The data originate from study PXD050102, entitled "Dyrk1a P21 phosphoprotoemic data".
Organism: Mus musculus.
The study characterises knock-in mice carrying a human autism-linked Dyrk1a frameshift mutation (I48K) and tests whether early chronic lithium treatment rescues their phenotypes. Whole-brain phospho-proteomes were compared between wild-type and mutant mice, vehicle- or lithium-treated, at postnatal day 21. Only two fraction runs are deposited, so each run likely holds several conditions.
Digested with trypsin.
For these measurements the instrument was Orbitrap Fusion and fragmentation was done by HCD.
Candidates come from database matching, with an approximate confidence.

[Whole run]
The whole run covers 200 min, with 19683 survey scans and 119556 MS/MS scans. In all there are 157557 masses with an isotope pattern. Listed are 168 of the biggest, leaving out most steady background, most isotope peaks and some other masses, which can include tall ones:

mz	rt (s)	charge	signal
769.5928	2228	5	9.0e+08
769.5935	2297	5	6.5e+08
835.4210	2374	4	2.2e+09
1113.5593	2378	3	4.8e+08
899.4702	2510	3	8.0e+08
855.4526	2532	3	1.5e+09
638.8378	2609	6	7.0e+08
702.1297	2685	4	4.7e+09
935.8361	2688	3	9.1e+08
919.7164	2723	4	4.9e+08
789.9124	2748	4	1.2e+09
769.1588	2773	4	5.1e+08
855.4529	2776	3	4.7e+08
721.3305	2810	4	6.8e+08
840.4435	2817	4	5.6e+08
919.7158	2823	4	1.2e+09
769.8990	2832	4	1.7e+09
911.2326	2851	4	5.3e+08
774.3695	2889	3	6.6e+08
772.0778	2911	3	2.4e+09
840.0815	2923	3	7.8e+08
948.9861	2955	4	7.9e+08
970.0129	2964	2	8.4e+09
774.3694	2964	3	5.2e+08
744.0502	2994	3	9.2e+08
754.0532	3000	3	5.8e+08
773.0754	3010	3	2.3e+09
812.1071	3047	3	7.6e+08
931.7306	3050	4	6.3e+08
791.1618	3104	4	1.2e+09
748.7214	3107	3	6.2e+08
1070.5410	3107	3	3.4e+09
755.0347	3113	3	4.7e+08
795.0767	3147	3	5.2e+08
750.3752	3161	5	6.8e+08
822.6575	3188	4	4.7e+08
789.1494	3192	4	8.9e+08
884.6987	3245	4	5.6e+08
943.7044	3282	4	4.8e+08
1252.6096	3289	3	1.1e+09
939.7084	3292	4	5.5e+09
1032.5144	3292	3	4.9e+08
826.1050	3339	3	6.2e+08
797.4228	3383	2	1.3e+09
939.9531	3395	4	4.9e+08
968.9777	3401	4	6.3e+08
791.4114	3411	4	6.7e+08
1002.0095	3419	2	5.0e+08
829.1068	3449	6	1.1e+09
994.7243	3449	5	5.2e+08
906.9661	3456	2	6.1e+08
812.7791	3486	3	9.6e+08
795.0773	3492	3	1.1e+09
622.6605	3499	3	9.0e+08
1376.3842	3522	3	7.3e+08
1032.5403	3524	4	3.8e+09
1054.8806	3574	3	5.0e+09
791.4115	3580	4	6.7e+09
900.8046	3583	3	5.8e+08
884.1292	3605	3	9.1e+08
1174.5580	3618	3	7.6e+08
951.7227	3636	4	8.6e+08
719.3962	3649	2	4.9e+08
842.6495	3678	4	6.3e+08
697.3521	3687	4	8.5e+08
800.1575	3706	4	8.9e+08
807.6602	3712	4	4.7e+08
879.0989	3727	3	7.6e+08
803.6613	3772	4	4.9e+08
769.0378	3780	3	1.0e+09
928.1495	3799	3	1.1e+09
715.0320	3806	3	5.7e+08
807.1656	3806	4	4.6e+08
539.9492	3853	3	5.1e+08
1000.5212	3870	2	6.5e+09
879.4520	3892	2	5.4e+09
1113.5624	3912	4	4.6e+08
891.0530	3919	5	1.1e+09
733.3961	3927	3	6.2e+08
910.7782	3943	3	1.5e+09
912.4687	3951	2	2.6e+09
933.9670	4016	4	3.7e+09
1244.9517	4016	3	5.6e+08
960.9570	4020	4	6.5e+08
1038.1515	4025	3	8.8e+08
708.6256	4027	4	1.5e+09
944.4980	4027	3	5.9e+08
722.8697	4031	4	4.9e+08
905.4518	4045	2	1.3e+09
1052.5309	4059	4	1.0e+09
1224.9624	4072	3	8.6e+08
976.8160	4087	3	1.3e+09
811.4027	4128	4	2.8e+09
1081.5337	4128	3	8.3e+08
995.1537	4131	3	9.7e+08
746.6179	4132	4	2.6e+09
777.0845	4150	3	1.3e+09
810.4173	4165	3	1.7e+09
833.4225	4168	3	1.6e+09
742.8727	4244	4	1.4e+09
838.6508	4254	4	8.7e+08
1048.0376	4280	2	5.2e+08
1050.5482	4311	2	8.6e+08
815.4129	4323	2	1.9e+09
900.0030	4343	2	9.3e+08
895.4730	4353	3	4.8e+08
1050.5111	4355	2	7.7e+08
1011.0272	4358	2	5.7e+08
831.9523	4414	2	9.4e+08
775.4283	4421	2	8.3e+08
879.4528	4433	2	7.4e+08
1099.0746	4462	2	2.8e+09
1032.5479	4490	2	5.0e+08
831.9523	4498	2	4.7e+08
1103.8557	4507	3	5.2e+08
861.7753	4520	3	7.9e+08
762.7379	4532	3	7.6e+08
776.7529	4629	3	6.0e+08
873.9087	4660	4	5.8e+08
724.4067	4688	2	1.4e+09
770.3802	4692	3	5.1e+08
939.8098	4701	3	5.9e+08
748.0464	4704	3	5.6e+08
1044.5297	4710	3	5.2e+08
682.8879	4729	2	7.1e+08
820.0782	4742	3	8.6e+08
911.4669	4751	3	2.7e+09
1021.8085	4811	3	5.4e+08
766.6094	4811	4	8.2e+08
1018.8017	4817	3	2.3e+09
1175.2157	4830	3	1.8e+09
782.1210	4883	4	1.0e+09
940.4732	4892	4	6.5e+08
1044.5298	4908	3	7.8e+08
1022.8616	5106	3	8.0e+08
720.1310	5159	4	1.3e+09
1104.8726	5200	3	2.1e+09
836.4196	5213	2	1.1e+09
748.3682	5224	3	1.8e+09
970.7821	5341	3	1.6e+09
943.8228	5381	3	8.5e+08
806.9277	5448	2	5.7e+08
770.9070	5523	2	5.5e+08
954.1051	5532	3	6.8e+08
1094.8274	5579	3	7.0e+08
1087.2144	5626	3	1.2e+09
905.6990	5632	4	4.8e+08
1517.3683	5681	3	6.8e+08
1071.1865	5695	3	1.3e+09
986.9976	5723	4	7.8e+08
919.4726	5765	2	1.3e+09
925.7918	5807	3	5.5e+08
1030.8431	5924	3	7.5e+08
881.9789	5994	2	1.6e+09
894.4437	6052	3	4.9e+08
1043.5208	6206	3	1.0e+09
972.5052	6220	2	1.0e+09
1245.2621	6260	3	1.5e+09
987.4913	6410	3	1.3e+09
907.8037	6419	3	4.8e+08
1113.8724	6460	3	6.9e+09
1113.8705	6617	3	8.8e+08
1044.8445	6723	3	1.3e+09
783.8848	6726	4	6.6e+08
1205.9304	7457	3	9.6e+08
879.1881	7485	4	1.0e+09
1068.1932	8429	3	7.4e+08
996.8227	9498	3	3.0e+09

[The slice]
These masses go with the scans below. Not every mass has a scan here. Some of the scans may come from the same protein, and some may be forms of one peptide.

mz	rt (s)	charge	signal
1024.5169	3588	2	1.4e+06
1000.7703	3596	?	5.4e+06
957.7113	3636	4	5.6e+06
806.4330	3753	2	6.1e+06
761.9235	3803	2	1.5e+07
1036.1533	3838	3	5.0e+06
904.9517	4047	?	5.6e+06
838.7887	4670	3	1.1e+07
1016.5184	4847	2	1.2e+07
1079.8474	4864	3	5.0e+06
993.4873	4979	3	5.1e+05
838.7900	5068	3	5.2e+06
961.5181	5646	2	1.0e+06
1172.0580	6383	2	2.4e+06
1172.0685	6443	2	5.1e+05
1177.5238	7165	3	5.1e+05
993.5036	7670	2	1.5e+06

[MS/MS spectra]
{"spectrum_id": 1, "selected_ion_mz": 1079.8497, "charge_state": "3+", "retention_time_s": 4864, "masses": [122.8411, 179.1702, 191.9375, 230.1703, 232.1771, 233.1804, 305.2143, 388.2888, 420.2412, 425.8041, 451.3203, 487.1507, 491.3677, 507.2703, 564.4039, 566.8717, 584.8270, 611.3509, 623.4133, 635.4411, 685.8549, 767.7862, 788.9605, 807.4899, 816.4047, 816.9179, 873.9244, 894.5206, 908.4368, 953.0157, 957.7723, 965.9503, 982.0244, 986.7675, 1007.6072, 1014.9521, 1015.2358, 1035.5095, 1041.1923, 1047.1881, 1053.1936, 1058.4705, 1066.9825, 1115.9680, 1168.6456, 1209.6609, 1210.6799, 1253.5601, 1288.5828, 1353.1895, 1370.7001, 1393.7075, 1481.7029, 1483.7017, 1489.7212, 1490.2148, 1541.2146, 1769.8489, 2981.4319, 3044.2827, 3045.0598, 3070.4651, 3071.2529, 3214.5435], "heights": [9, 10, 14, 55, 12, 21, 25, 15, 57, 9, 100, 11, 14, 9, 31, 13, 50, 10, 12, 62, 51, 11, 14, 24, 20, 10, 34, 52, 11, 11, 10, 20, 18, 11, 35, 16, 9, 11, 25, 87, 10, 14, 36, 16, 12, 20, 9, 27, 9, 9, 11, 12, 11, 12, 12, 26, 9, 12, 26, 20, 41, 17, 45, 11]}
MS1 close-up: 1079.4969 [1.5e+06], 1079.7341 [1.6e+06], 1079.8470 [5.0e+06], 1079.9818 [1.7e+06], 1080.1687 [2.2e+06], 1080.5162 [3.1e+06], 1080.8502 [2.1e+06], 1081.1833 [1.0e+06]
Suggested sequence: [TMTpro]-DSGK[TMTpro]GDSDFNDS[Phospho]DSDISGDALK[TMTpro], 0.99
Source protein: Protocadherin-8 (Pcdh8, Q7TSK3)
Labelled peaks: {"451.3203": "y1", "564.4039": "y2", "635.4411": "y3", "807.4899": "y5", "894.5206": "y6", "1007.6072": "y7", "1209.6609": "y9", "420.2412": "b1", "507.2703": "b2", "1168.6456": "b6", "584.8270": "b6(2+)", "1370.7001": "b8", "685.8549": "b8(2+)", "816.4047": "b10(2+)", "873.9244": "b11(2+)", "1115.9680": "b15(2+)", "1393.7075": "y11-98", "1769.8489": "y14-98", "908.4368": "b12-98(2+)", "965.9503": "b13-98(2+)", "1066.9825": "b15-98(2+)", "1288.5828": "b20-98(2+)", "1047.1881": "parent-98(3+)", "305.2143": "tag ion"}

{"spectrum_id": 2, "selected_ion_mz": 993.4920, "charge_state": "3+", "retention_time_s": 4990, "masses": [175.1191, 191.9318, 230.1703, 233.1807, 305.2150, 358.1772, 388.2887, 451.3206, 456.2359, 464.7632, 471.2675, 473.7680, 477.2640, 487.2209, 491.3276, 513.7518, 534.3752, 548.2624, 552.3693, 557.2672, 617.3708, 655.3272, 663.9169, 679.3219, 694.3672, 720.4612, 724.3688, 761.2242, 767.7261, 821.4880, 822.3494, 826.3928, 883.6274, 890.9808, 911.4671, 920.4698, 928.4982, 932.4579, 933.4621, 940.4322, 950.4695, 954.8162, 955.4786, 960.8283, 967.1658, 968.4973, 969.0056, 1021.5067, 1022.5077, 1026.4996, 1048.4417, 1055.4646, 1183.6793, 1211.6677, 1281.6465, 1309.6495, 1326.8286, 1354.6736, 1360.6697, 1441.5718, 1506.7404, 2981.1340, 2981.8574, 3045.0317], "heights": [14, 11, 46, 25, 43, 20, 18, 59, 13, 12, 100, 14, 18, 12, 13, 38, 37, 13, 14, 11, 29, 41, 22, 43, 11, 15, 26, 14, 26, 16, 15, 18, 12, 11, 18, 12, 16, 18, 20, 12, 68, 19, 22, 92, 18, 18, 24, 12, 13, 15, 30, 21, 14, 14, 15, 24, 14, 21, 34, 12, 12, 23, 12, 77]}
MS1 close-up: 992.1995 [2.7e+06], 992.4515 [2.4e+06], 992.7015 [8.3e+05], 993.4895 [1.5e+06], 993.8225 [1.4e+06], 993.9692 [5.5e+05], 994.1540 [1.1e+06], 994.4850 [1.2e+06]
Suggested sequence: [TMTpro]-GDSDFNDS[Phospho]DSDISGDALK[TMTpro]K[TMTpro], 0.95 / [TMTpro]-GDSDFNDSDS[Phospho]DISGDALK[TMTpro]K[TMTpro], 0.05
Same sequence; the site is what is uncertain.
Source protein: Protocadherin-8 (Pcdh8, Q7TSK3)
Labelled peaks for the first candidate: {"451.3206": "y1", "883.6274": "y2", "534.3752": "y4(2+)", "1326.8286": "y7", "663.9169": "y7(2+)", "720.4612": "y8(2+)", "821.4880": "y10(2+)", "477.2640": "b2", "679.3219": "b4", "826.3928": "b5", "940.4322": "b6", "1055.4646": "b7", "1441.5718": "b11-98", "960.8283": "parent-98(3+)", "305.2150": "tag ion"}

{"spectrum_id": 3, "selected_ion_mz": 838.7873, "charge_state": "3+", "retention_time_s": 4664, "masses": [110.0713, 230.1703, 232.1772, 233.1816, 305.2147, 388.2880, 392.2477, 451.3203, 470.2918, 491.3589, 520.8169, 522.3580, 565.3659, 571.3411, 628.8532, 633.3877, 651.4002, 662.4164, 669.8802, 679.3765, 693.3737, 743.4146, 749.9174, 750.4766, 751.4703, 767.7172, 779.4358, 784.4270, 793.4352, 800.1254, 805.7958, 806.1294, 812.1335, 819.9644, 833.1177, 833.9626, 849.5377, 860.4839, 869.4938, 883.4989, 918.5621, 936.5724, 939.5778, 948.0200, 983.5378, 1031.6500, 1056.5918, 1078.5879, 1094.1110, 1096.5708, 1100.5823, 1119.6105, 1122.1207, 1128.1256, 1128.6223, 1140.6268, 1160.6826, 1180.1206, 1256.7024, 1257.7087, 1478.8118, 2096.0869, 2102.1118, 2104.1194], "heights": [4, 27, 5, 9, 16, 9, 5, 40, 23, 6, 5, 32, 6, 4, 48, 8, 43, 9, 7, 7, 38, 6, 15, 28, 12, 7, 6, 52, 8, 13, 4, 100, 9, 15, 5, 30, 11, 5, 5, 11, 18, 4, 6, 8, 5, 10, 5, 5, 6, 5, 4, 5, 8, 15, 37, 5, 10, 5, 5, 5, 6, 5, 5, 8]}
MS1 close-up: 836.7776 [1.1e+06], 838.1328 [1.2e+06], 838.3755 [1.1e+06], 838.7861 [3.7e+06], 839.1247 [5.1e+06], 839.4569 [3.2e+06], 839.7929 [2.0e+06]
Suggested sequence: [TMTpro]-SK[TMTpro]DTTDELS[Phospho]VVEAK[TMTpro], 0.99
Source protein: Gap junction gamma-3 protein (Gjc3, Q921C1)
Labelled peaks: {"451.3203": "y1", "522.3580": "y2", "651.4002": "y3", "750.4766": "y4", "849.5377": "y5", "392.2477": "b1", "939.5778": "b3", "470.2918": "b3(2+)", "520.8169": "b4(2+)", "571.3411": "b5(2+)", "1256.7024": "b6", "628.8532": "b6(2+)", "693.3737": "b7(2+)", "749.9174": "b8(2+)", "633.3877": "y3-18", "918.5621": "y6-98", "1031.6500": "y7-98", "1160.6826": "y8-98", "784.4270": "b9-98(2+)", "833.9626": "b10-98(2+)", "883.4989": "b11-98(2+)", "948.0200": "b12-98(2+)", "983.5378": "b13-98(2+)", "806.1294": "parent-98(3+)", "833.1177": "parent-17(3+)", "305.2147": "tag ion", "1257.7087": "b6 13C"}

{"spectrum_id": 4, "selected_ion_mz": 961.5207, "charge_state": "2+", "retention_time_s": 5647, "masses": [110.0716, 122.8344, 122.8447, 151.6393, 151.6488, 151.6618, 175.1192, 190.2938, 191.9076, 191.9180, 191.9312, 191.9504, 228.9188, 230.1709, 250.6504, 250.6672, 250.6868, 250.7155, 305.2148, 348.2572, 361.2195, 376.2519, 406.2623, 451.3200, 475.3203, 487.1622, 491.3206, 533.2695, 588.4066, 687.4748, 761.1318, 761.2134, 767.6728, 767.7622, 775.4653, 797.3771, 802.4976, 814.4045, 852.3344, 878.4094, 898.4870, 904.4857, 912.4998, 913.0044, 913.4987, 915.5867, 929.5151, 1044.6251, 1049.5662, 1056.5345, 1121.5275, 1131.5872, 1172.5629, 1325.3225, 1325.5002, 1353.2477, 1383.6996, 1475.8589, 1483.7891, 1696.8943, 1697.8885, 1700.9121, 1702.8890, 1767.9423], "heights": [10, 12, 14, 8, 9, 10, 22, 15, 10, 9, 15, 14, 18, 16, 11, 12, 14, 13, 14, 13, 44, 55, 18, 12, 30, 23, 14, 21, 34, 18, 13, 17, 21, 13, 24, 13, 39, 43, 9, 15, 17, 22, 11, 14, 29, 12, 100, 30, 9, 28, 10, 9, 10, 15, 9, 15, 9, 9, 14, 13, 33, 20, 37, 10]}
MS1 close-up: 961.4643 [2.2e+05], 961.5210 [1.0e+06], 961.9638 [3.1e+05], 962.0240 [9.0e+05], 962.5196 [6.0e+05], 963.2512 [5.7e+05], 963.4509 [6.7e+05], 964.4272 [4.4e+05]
Suggested sequence: [TMTpro]-AVLVDLEPGTM[Oxidation]DSVR, 0.99
Source protein: Tubulin beta-4B chain (Tubb4b, P68372) (or a close relative)
Labelled peaks: {"175.1192": "y1", "361.2195": "y3", "878.4094": "y8", "376.2519": "b1", "475.3203": "b2", "588.4066": "b3", "687.4748": "b4", "802.4976": "b5", "915.5867": "b6", "1044.6251": "b7", "814.4045": "y8-64", "1056.5345": "y10-64", "348.2572": "a1", "929.5151": "parent-64(2+)", "305.2148": "tag ion"}

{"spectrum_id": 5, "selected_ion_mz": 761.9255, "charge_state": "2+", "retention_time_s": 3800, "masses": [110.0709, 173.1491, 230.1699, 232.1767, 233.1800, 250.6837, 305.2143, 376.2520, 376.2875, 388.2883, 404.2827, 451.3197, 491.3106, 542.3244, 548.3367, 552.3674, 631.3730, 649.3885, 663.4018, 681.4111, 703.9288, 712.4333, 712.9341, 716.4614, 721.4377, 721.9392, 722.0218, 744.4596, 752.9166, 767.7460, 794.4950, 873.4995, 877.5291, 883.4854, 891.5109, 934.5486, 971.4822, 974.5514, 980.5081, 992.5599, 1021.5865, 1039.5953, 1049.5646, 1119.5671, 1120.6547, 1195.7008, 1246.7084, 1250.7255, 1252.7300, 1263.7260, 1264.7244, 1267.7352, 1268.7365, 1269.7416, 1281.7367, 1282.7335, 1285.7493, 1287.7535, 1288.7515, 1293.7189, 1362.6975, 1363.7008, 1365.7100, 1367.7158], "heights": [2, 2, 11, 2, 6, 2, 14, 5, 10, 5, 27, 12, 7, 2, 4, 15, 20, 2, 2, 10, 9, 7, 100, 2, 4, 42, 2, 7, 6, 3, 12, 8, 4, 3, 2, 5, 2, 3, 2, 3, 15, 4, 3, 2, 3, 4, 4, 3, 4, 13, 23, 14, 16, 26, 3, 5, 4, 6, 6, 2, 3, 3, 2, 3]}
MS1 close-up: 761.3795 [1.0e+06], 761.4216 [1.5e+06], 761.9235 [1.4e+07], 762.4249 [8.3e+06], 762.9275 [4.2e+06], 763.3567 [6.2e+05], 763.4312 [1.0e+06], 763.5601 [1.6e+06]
Suggested sequence: [TMTpro]-VSGT[Phospho]LETK[TMTpro], 0.99
Source protein: Non-selective voltage-gated ion channel VDAC2 (Vdac2, Q60930)
Labelled peaks: {"451.3197": "y1", "552.3674": "y2", "681.4111": "y3", "794.4950": "y4", "1119.5671": "y7", "404.2827": "b1", "491.3106": "b2", "548.3367": "b3", "971.4822": "b6", "663.4018": "y3-18", "877.5291": "y5-98", "934.5486": "y6-98", "1021.5865": "y7-98", "631.3730": "b4-98", "744.4596": "b5-98", "873.4995": "b6-98", "974.5514": "b7-98", "376.2875": "a1", "712.9341": "parent-98(2+)", "752.9166": "parent-18(2+)", "305.2143": "tag ion"}

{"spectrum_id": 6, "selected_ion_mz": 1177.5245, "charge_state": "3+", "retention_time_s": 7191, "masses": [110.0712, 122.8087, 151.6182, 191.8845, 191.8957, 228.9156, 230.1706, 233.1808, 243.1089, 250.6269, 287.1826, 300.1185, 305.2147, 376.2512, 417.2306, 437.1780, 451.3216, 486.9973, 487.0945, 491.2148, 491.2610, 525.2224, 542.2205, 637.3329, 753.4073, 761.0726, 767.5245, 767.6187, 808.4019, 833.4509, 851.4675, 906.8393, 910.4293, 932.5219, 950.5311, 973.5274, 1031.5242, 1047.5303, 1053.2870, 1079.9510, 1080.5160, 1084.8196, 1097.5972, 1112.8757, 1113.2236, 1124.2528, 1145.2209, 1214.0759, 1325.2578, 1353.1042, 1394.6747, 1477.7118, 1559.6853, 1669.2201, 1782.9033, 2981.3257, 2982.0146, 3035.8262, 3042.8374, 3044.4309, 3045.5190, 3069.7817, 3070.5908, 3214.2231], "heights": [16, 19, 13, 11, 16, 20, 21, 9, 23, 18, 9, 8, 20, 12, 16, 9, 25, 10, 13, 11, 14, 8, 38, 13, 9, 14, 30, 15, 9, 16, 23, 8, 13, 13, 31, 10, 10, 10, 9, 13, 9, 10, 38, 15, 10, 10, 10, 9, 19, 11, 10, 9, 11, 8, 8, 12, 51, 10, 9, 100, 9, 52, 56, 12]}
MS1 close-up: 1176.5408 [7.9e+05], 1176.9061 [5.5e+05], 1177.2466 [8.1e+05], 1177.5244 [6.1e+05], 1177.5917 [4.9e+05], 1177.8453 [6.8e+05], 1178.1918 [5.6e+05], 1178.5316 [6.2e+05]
Suggested sequence: [TMTpro]-AC[Carbamidomethyl]TLTVFPPEENPGS[Phospho]PSRES[Phospho]PLSAPSDHS, 0.50 / [TMTpro]-AC[Carbamidomethyl]TLTVFPPEENPGSPS[Phospho]RES[Phospho]PLSAPSDHS, 0.25 / [TMTpro]-AC[Carbamidomethyl]TLTVFPPEENPGS[Phospho]PS[Phospho]RESPLSAPSDHS, 0.10
Same sequence; the site is what is uncertain.
Source protein: Kelch-like protein 9 (Klhl9, Q6ZPT1)
Labelled peaks for the first candidate: {"243.1089": "y2", "542.2205": "y5", "910.4293": "y9", "376.2512": "b1", "637.3329": "b3", "851.4675": "b5", "950.5311": "b6", "1097.5972": "b7", "833.4509": "b5-18", "932.5219": "b6-18", "300.1185": "int(PSD)", "437.1780": "int(PSDH)", "110.0712": "Imm-H", "305.2147": "tag ion"}

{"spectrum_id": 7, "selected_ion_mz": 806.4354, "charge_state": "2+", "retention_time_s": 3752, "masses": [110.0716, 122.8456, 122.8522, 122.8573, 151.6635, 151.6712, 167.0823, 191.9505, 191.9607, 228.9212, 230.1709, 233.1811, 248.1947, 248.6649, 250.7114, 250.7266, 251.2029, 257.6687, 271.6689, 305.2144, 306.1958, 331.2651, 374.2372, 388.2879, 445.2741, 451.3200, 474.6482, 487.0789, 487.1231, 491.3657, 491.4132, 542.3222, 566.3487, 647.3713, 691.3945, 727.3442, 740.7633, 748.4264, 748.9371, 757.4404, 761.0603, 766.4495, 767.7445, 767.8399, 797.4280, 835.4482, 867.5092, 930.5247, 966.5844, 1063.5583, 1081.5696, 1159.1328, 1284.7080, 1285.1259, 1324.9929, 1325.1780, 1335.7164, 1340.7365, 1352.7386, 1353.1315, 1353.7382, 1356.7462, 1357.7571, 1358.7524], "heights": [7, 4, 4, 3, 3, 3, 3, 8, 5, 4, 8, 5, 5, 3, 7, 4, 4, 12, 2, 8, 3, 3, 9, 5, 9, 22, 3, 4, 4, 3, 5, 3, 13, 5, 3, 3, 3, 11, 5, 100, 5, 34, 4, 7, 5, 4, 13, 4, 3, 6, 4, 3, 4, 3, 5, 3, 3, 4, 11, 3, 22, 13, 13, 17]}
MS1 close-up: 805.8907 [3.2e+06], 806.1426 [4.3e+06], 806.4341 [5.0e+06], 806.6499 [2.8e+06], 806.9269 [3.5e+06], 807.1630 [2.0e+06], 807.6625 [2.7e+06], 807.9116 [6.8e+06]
Suggested sequence: unknown

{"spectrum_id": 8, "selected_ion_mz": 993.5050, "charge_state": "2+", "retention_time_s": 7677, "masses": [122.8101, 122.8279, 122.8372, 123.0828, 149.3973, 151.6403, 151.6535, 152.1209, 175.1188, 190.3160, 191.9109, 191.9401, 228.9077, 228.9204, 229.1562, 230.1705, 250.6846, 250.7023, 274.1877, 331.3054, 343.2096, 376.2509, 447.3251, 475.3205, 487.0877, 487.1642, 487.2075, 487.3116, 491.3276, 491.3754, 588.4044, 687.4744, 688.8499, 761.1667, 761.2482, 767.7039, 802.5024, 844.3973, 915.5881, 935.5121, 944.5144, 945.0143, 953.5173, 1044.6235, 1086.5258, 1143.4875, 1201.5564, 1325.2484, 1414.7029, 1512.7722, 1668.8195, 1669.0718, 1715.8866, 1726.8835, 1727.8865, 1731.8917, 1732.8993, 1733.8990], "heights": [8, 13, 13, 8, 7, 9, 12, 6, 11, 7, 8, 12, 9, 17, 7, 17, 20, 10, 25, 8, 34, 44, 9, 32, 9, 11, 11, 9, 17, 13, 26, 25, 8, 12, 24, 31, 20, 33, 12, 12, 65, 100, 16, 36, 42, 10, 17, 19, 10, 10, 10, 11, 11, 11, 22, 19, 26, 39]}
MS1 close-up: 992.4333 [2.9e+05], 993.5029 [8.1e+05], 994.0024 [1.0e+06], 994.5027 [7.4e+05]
Compared with scan 4, this peptide measures about 63.97 Da heavier. Shared peaks include that scan's b1, b2, b3, b4, b5, b6, b7 and y1.
Suggested sequence: [TMTpro]-AVLVDLEPGTMDS[Phospho]VR, 0.98
Source protein: Tubulin beta-4B chain (Tubb4b, P68372) (or a close relative)
Labelled peaks: {"175.1188": "y1", "274.1877": "y2", "376.2509": "b1", "475.3205": "b2", "588.4044": "b3", "687.4744": "b4", "802.5024": "b5", "915.5881": "b6", "1044.6235": "b7", "343.2096": "y3-98", "844.3973": "y8-98", "1086.5258": "y10-98", "1201.5564": "y11-98", "1512.7722": "y14-98", "447.3251": "a2", "944.5144": "parent-98(2+)", "945.0143": "parent-98(2+) 13C"}

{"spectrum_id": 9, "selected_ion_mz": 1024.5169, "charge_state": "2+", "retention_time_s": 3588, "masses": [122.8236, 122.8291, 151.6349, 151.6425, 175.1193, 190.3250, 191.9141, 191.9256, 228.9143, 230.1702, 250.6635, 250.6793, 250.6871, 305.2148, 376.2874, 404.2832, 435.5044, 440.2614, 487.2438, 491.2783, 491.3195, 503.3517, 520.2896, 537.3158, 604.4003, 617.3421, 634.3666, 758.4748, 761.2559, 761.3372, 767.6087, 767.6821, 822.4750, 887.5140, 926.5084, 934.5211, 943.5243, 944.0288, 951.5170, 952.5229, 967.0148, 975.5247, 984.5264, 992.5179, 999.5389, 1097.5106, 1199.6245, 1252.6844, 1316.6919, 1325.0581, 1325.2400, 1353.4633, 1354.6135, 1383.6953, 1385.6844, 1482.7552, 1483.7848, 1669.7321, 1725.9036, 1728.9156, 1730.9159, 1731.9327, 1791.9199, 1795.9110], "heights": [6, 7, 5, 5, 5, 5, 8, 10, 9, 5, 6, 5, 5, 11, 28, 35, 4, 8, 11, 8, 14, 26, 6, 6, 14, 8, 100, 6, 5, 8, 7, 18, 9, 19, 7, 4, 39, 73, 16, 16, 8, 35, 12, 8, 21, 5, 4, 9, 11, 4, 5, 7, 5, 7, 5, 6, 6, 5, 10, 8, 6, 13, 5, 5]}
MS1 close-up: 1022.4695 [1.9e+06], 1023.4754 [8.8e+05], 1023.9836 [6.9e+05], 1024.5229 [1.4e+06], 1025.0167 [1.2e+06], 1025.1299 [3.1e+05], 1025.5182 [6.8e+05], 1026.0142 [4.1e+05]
Suggested sequence: [TMTpro]-VVTM[Oxidation]AEPGAAS[Phospho]PPPPAR, 0.99
Source protein: Transmembrane protein 145 (Tmem145, Q8C4U2)
Labelled peaks: {"175.1193": "y1", "440.2614": "y4", "537.3158": "y5", "634.3666": "y6", "1097.5106": "y11", "404.2832": "b1", "503.3517": "b2", "604.4003": "b3", "822.4750": "b5", "951.5170": "b6", "520.2896": "y5-17", "617.3421": "y6-17", "999.5389": "y11-98", "1199.6245": "y13-98", "758.4748": "b5-64", "887.5140": "b6-64", "1316.6919": "b11-98", "376.2874": "a1", "975.5247": "parent-98(2+)", "992.5179": "parent-64(2+)", "305.2148": "tag ion", "952.5229": "b6 13C"}

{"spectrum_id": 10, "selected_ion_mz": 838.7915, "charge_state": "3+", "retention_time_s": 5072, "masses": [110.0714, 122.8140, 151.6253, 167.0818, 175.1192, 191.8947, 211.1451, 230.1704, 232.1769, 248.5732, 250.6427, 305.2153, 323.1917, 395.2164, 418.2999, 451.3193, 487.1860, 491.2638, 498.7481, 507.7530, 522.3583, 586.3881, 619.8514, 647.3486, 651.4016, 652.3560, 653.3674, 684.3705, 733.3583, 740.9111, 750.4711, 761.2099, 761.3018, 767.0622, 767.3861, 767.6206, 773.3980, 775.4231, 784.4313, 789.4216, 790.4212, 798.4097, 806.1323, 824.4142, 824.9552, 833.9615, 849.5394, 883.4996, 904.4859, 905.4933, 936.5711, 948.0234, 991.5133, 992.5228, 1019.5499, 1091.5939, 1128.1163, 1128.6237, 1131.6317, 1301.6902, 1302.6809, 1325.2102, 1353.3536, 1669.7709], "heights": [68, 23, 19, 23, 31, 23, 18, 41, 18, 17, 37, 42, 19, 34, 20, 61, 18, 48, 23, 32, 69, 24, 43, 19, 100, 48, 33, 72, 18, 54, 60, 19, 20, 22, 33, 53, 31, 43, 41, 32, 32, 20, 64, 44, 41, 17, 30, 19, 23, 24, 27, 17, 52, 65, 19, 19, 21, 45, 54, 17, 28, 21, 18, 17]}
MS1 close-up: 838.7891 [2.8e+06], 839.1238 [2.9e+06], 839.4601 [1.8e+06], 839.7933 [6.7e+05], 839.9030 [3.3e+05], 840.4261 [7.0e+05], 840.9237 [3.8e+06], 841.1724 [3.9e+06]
Same precursor as scan 3, but 7 min later. A modification may sit on another residue here, which would move the fragments between the two sites. Shared peaks include that scan's y1, y2, y3, y4 and y5.
Suggested sequence: [TMTpro]-S[Phospho]K[TMTpro]DTTDELSVVEAK[TMTpro], 0.60 / [TMTpro]-SK[TMTpro]DTT[Phospho]DELSVVEAK[TMTpro], 0.20 / [TMTpro]-SK[TMTpro]DT[Phospho]TDELSVVEAK[TMTpro], 0.15
Same sequence; the site is what is uncertain.
Source protein: Gap junction gamma-3 protein (Gjc3, Q921C1)
Labelled peaks for the first candidate: {"451.3193": "y1", "522.3583": "y2", "651.4016": "y3", "750.4711": "y4", "849.5394": "y5", "936.5711": "y6", "1019.5499": "b3", "733.3583": "b7(2+)", "619.8514": "b6-98(2+)", "684.3705": "b7-98(2+)", "740.9111": "b8-98(2+)", "784.4313": "b9-98(2+)", "824.4142": "b9-18(2+)", "833.9615": "b10-98(2+)", "883.4996": "b11-98(2+)", "948.0234": "b12-98(2+)", "806.1323": "parent-98(3+)", "305.2153": "tag ion"}

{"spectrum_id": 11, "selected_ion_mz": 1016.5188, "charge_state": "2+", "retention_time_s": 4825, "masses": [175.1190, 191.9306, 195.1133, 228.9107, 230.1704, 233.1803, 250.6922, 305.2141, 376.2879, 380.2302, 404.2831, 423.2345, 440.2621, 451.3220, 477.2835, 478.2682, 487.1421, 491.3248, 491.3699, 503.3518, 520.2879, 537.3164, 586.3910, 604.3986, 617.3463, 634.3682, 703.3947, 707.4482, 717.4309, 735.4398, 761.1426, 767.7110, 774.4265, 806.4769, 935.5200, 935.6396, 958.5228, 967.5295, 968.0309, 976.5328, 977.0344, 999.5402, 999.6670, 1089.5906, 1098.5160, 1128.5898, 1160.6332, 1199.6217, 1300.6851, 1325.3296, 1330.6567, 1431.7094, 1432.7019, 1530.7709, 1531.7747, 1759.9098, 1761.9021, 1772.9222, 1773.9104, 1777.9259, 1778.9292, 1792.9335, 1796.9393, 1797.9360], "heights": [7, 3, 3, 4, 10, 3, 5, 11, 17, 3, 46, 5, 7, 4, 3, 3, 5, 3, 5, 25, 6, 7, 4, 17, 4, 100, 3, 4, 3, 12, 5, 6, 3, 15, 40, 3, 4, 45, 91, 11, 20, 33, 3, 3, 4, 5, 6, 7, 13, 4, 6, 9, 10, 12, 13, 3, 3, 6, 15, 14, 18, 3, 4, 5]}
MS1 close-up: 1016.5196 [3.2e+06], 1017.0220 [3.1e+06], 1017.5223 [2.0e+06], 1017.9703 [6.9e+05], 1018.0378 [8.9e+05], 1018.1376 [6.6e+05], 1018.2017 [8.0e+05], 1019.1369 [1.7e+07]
Compared with scan 9, the neutral mass is about 16.00 Da lighter. The peaks in common include scan 9's b1, b2, b3, y1, y4, y5 and y6. Moved by the same mass: scan 9's b5 to 806.4769, b6 to 935.5200.
Suggested sequence: [TMTpro]-VVTMAEPGAAS[Phospho]PPPPAR, 0.99
Source protein: Transmembrane protein 145 (Tmem145, Q8C4U2)
Labelled peaks: {"175.1190": "y1", "440.2621": "y4", "537.3164": "y5", "634.3682": "y6", "404.2831": "b1", "503.3518": "b2", "604.3986": "b3", "735.4398": "b4", "806.4769": "b5", "935.5200": "b6", "1089.5906": "b8", "1160.6332": "b9", "423.2345": "y4-17", "520.2879": "y5-17", "617.3463": "y6-17", "703.3947": "y7-98", "774.4265": "y8-98", "999.5402": "y11-98", "1128.5898": "y12-98", "1199.6217": "y13-98", "1330.6567": "y14-98", "1431.7094": "y15-98", "1530.7709": "y16-98", "586.3910": "b3-18", "717.4309": "b4-18", "1300.6851": "b11-98", "376.2879": "a1", "707.4482": "a4", "967.5295": "parent-98(2+)", "195.1133": "int(PP)", "305.2141": "tag ion", "968.0309": "parent-98(2+) 13C", "1432.7019": "y15-98 13C", "1531.7747": "y16-98 13C"}

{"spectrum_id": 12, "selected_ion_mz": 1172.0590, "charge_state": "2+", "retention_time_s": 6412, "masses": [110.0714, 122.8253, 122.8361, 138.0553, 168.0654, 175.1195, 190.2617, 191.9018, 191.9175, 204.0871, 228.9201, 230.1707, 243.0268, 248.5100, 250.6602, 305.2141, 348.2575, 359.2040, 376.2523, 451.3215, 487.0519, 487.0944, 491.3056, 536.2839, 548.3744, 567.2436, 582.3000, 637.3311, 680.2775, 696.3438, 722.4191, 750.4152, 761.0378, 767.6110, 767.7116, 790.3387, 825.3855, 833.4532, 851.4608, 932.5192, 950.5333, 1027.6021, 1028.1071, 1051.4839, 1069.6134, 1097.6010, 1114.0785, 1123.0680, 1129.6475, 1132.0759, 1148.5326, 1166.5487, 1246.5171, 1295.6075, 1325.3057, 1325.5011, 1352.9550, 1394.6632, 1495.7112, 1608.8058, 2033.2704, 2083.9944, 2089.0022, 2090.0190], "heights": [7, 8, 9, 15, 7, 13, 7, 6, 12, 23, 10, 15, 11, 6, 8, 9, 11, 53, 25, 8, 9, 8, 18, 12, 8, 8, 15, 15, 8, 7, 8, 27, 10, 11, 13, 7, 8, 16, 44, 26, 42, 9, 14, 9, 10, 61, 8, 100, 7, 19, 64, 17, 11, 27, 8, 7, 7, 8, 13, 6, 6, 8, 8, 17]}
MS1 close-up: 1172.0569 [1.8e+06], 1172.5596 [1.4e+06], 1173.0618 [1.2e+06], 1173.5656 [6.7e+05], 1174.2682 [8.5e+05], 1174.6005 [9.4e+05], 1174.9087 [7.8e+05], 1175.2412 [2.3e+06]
Suggested sequence: [TMTpro]-AC[Carbamidomethyl]TLTVFPPEENPGS[Phospho]PSR, 0.99
Source protein: Kelch-like protein 9 (Klhl9, Q6ZPT1)
Labelled peaks: {"175.1195": "y1", "359.2040": "y3", "680.2775": "y6", "1246.5171": "y11", "376.2523": "b1", "536.2839": "b2", "637.3311": "b3", "750.4152": "b4", "851.4608": "b5", "950.5333": "b6", "1097.6010": "b7", "582.3000": "y6-98", "696.3438": "y7-98", "825.3855": "y8-98", "1051.4839": "y10-98", "1148.5326": "y11-98", "1295.6075": "y12-98", "1394.6632": "y13-98", "1495.7112": "y14-98", "1608.8058": "y15-98", "833.4532": "b5-18", "932.5192": "b6-18", "348.2575": "a1", "722.4191": "a4", "1123.0680": "parent-98(2+)", "567.2436": "int(PPEEN)", "305.2141": "tag ion"}

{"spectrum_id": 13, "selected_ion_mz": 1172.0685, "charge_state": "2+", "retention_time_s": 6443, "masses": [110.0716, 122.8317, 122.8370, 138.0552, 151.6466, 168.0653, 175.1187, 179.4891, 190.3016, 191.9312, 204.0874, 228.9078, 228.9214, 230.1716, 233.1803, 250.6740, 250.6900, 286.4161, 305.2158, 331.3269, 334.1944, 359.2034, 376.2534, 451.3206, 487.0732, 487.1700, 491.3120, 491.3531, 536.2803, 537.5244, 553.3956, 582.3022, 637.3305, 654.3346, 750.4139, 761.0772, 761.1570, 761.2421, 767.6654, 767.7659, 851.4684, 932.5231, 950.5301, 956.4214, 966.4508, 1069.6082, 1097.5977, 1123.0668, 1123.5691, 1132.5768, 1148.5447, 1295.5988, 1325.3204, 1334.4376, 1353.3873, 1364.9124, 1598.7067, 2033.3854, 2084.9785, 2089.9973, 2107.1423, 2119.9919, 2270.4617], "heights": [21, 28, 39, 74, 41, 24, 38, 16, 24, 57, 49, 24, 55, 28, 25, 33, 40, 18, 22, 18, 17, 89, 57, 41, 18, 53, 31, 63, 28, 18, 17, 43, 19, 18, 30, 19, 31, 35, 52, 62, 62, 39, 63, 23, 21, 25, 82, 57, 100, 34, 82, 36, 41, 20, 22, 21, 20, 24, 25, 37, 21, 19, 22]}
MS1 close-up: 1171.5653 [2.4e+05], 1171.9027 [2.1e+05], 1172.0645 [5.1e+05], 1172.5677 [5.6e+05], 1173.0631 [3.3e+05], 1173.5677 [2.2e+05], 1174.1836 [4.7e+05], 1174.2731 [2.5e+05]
Same precursor as scan 12. Shared peaks include scan 12's b2, b3, b4, b5, b6, b7, y1 and y3.
Suggested sequence: [TMTpro]-AC[Carbamidomethyl]TLTVFPPEENPGS[Phospho]PSR, 0.90
Source protein: Kelch-like protein 9 (Klhl9, Q6ZPT1)
Labelled peaks: {"175.1187": "y1", "359.2034": "y3", "376.2534": "b1", "536.2803": "b2", "637.3305": "b3", "750.4139": "b4", "851.4684": "b5", "950.5301": "b6", "1097.5977": "b7", "582.3022": "y6-98", "1295.5988": "y12-98", "932.5231": "b6-18", "1069.6082": "a7", "1123.0668": "parent-98(2+)", "305.2158": "tag ion", "1123.5691": "parent-98(2+) 13C"}

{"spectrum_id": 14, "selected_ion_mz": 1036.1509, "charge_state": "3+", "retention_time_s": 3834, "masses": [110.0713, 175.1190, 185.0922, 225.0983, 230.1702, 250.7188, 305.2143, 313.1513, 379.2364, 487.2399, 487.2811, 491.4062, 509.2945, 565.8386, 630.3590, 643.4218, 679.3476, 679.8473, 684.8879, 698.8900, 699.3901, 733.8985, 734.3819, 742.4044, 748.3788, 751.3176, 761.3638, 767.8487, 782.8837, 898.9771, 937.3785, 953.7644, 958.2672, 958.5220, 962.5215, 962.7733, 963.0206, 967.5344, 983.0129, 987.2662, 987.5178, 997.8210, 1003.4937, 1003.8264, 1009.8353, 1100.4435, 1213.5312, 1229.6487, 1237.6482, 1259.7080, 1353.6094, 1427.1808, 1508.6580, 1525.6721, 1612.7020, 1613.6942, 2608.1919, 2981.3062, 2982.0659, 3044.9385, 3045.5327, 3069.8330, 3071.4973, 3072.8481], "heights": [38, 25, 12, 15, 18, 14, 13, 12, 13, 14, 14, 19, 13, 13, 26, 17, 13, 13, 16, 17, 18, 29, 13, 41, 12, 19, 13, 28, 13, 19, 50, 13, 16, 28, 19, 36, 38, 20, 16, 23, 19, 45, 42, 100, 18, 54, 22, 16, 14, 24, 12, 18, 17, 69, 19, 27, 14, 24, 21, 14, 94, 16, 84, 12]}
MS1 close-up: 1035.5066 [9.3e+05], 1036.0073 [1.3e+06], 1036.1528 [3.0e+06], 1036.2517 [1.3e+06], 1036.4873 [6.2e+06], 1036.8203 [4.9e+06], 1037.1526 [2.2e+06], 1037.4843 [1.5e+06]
Suggested sequence: [TMTpro]-RIS[Phospho]NPYLEHSPSQIYGENSSC[Carbamidomethyl]AGR, 0.99
Source protein: Rap guanine nucleotide exchange factor 5 (Rapgef5, Q8C0Q9)
Labelled peaks: {"175.1190": "y1", "751.3176": "y7", "937.3785": "y9", "1100.4435": "y10", "1213.5312": "y11", "1525.6721": "y14", "1612.7020": "y15", "679.3476": "b8(2+)", "1508.6580": "y14-17", "643.4218": "b3-98", "379.2364": "b4-98(2+)", "509.2945": "b6-98(2+)", "565.8386": "b7-98(2+)", "1259.7080": "b8-98", "630.3590": "b8-98(2+)", "698.8900": "b9-98(2+)", "742.4044": "b10-98(2+)", "782.8837": "b10-17(2+)", "1003.4937": "parent-98(3+)", "313.1513": "int(PSQ)", "110.0713": "Imm-H", "305.2143": "tag ion", "679.8473": "b8(2+) 13C", "699.3901": "b9-98(2+) 13C", "1003.8264": "parent-98(3+) 13C", "1613.6942": "y15 13C"}

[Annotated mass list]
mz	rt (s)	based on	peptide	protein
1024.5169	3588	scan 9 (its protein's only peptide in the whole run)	[TMTpro]-VVTM[Oxidation]AEPGAAS[Phospho]PPPPAR	Tmem145 (rests on one peptide)
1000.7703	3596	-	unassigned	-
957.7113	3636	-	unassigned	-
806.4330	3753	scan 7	unassigned	-
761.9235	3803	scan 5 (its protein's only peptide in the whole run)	[TMTpro]-VSGT[Phospho]LETK[TMTpro]	Vdac2 (rests on one peptide)
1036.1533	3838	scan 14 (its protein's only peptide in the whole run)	[TMTpro]-RIS[Phospho]NPYLEHSPSQIYGENSSC[Carbamidomethyl]AGR	Rapgef5 (rests on one peptide)
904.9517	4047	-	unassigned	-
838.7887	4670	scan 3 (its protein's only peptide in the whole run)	[TMTpro]-SK[TMTpro]DTTDELS[Phospho]VVEAK[TMTpro]	Gjc3 (rests on one peptide)
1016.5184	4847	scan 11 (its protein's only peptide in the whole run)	[TMTpro]-VVTMAEPGAAS[Phospho]PPPPAR	Tmem145 (rests on one peptide)
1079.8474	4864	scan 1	[TMTpro]-DSGK[TMTpro]GDSDFNDS[Phospho]DSDISGDALK[TMTpro]	Pcdh8
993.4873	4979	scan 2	[TMTpro]-GDSDFNDS[Phospho]DSDISGDALK[TMTpro]K[TMTpro] (site uncertain)	Pcdh8
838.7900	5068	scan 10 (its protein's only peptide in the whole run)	[TMTpro]-S[Phospho]K[TMTpro]DTTDELSVVEAK[TMTpro] (site uncertain)	Gjc3 (rests on one peptide)
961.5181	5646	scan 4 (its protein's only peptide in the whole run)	[TMTpro]-AVLVDLEPGTM[Oxidation]DSVR	Tubb4b (or a close relative) (rests on one peptide)
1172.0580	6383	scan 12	[TMTpro]-AC[Carbamidomethyl]TLTVFPPEENPGS[Phospho]PSR	Klhl9
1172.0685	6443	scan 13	[TMTpro]-AC[Carbamidomethyl]TLTVFPPEENPGS[Phospho]PSR	Klhl9
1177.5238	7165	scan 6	[TMTpro]-AC[Carbamidomethyl]TLTVFPPEENPGS[Phospho]PSRES[Phospho]PLSAPSDHS (site uncertain)	Klhl9
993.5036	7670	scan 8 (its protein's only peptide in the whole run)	[TMTpro]-AVLVDLEPGTMDS[Phospho]VR	Tubb4b (or a close relative) (rests on one peptide)

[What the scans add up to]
- Scans 1 and 2: 2 peptides of Protocadherin-8 (Pcdh8, Q7TSK3). These scans cover residues 915-937 of its 1070 residues.
- Scans 6, 12 and 13: 2 peptides of Kelch-like protein 9 (Klhl9, Q6ZPT1). These scans cover residues 589-617 of its 617 residues.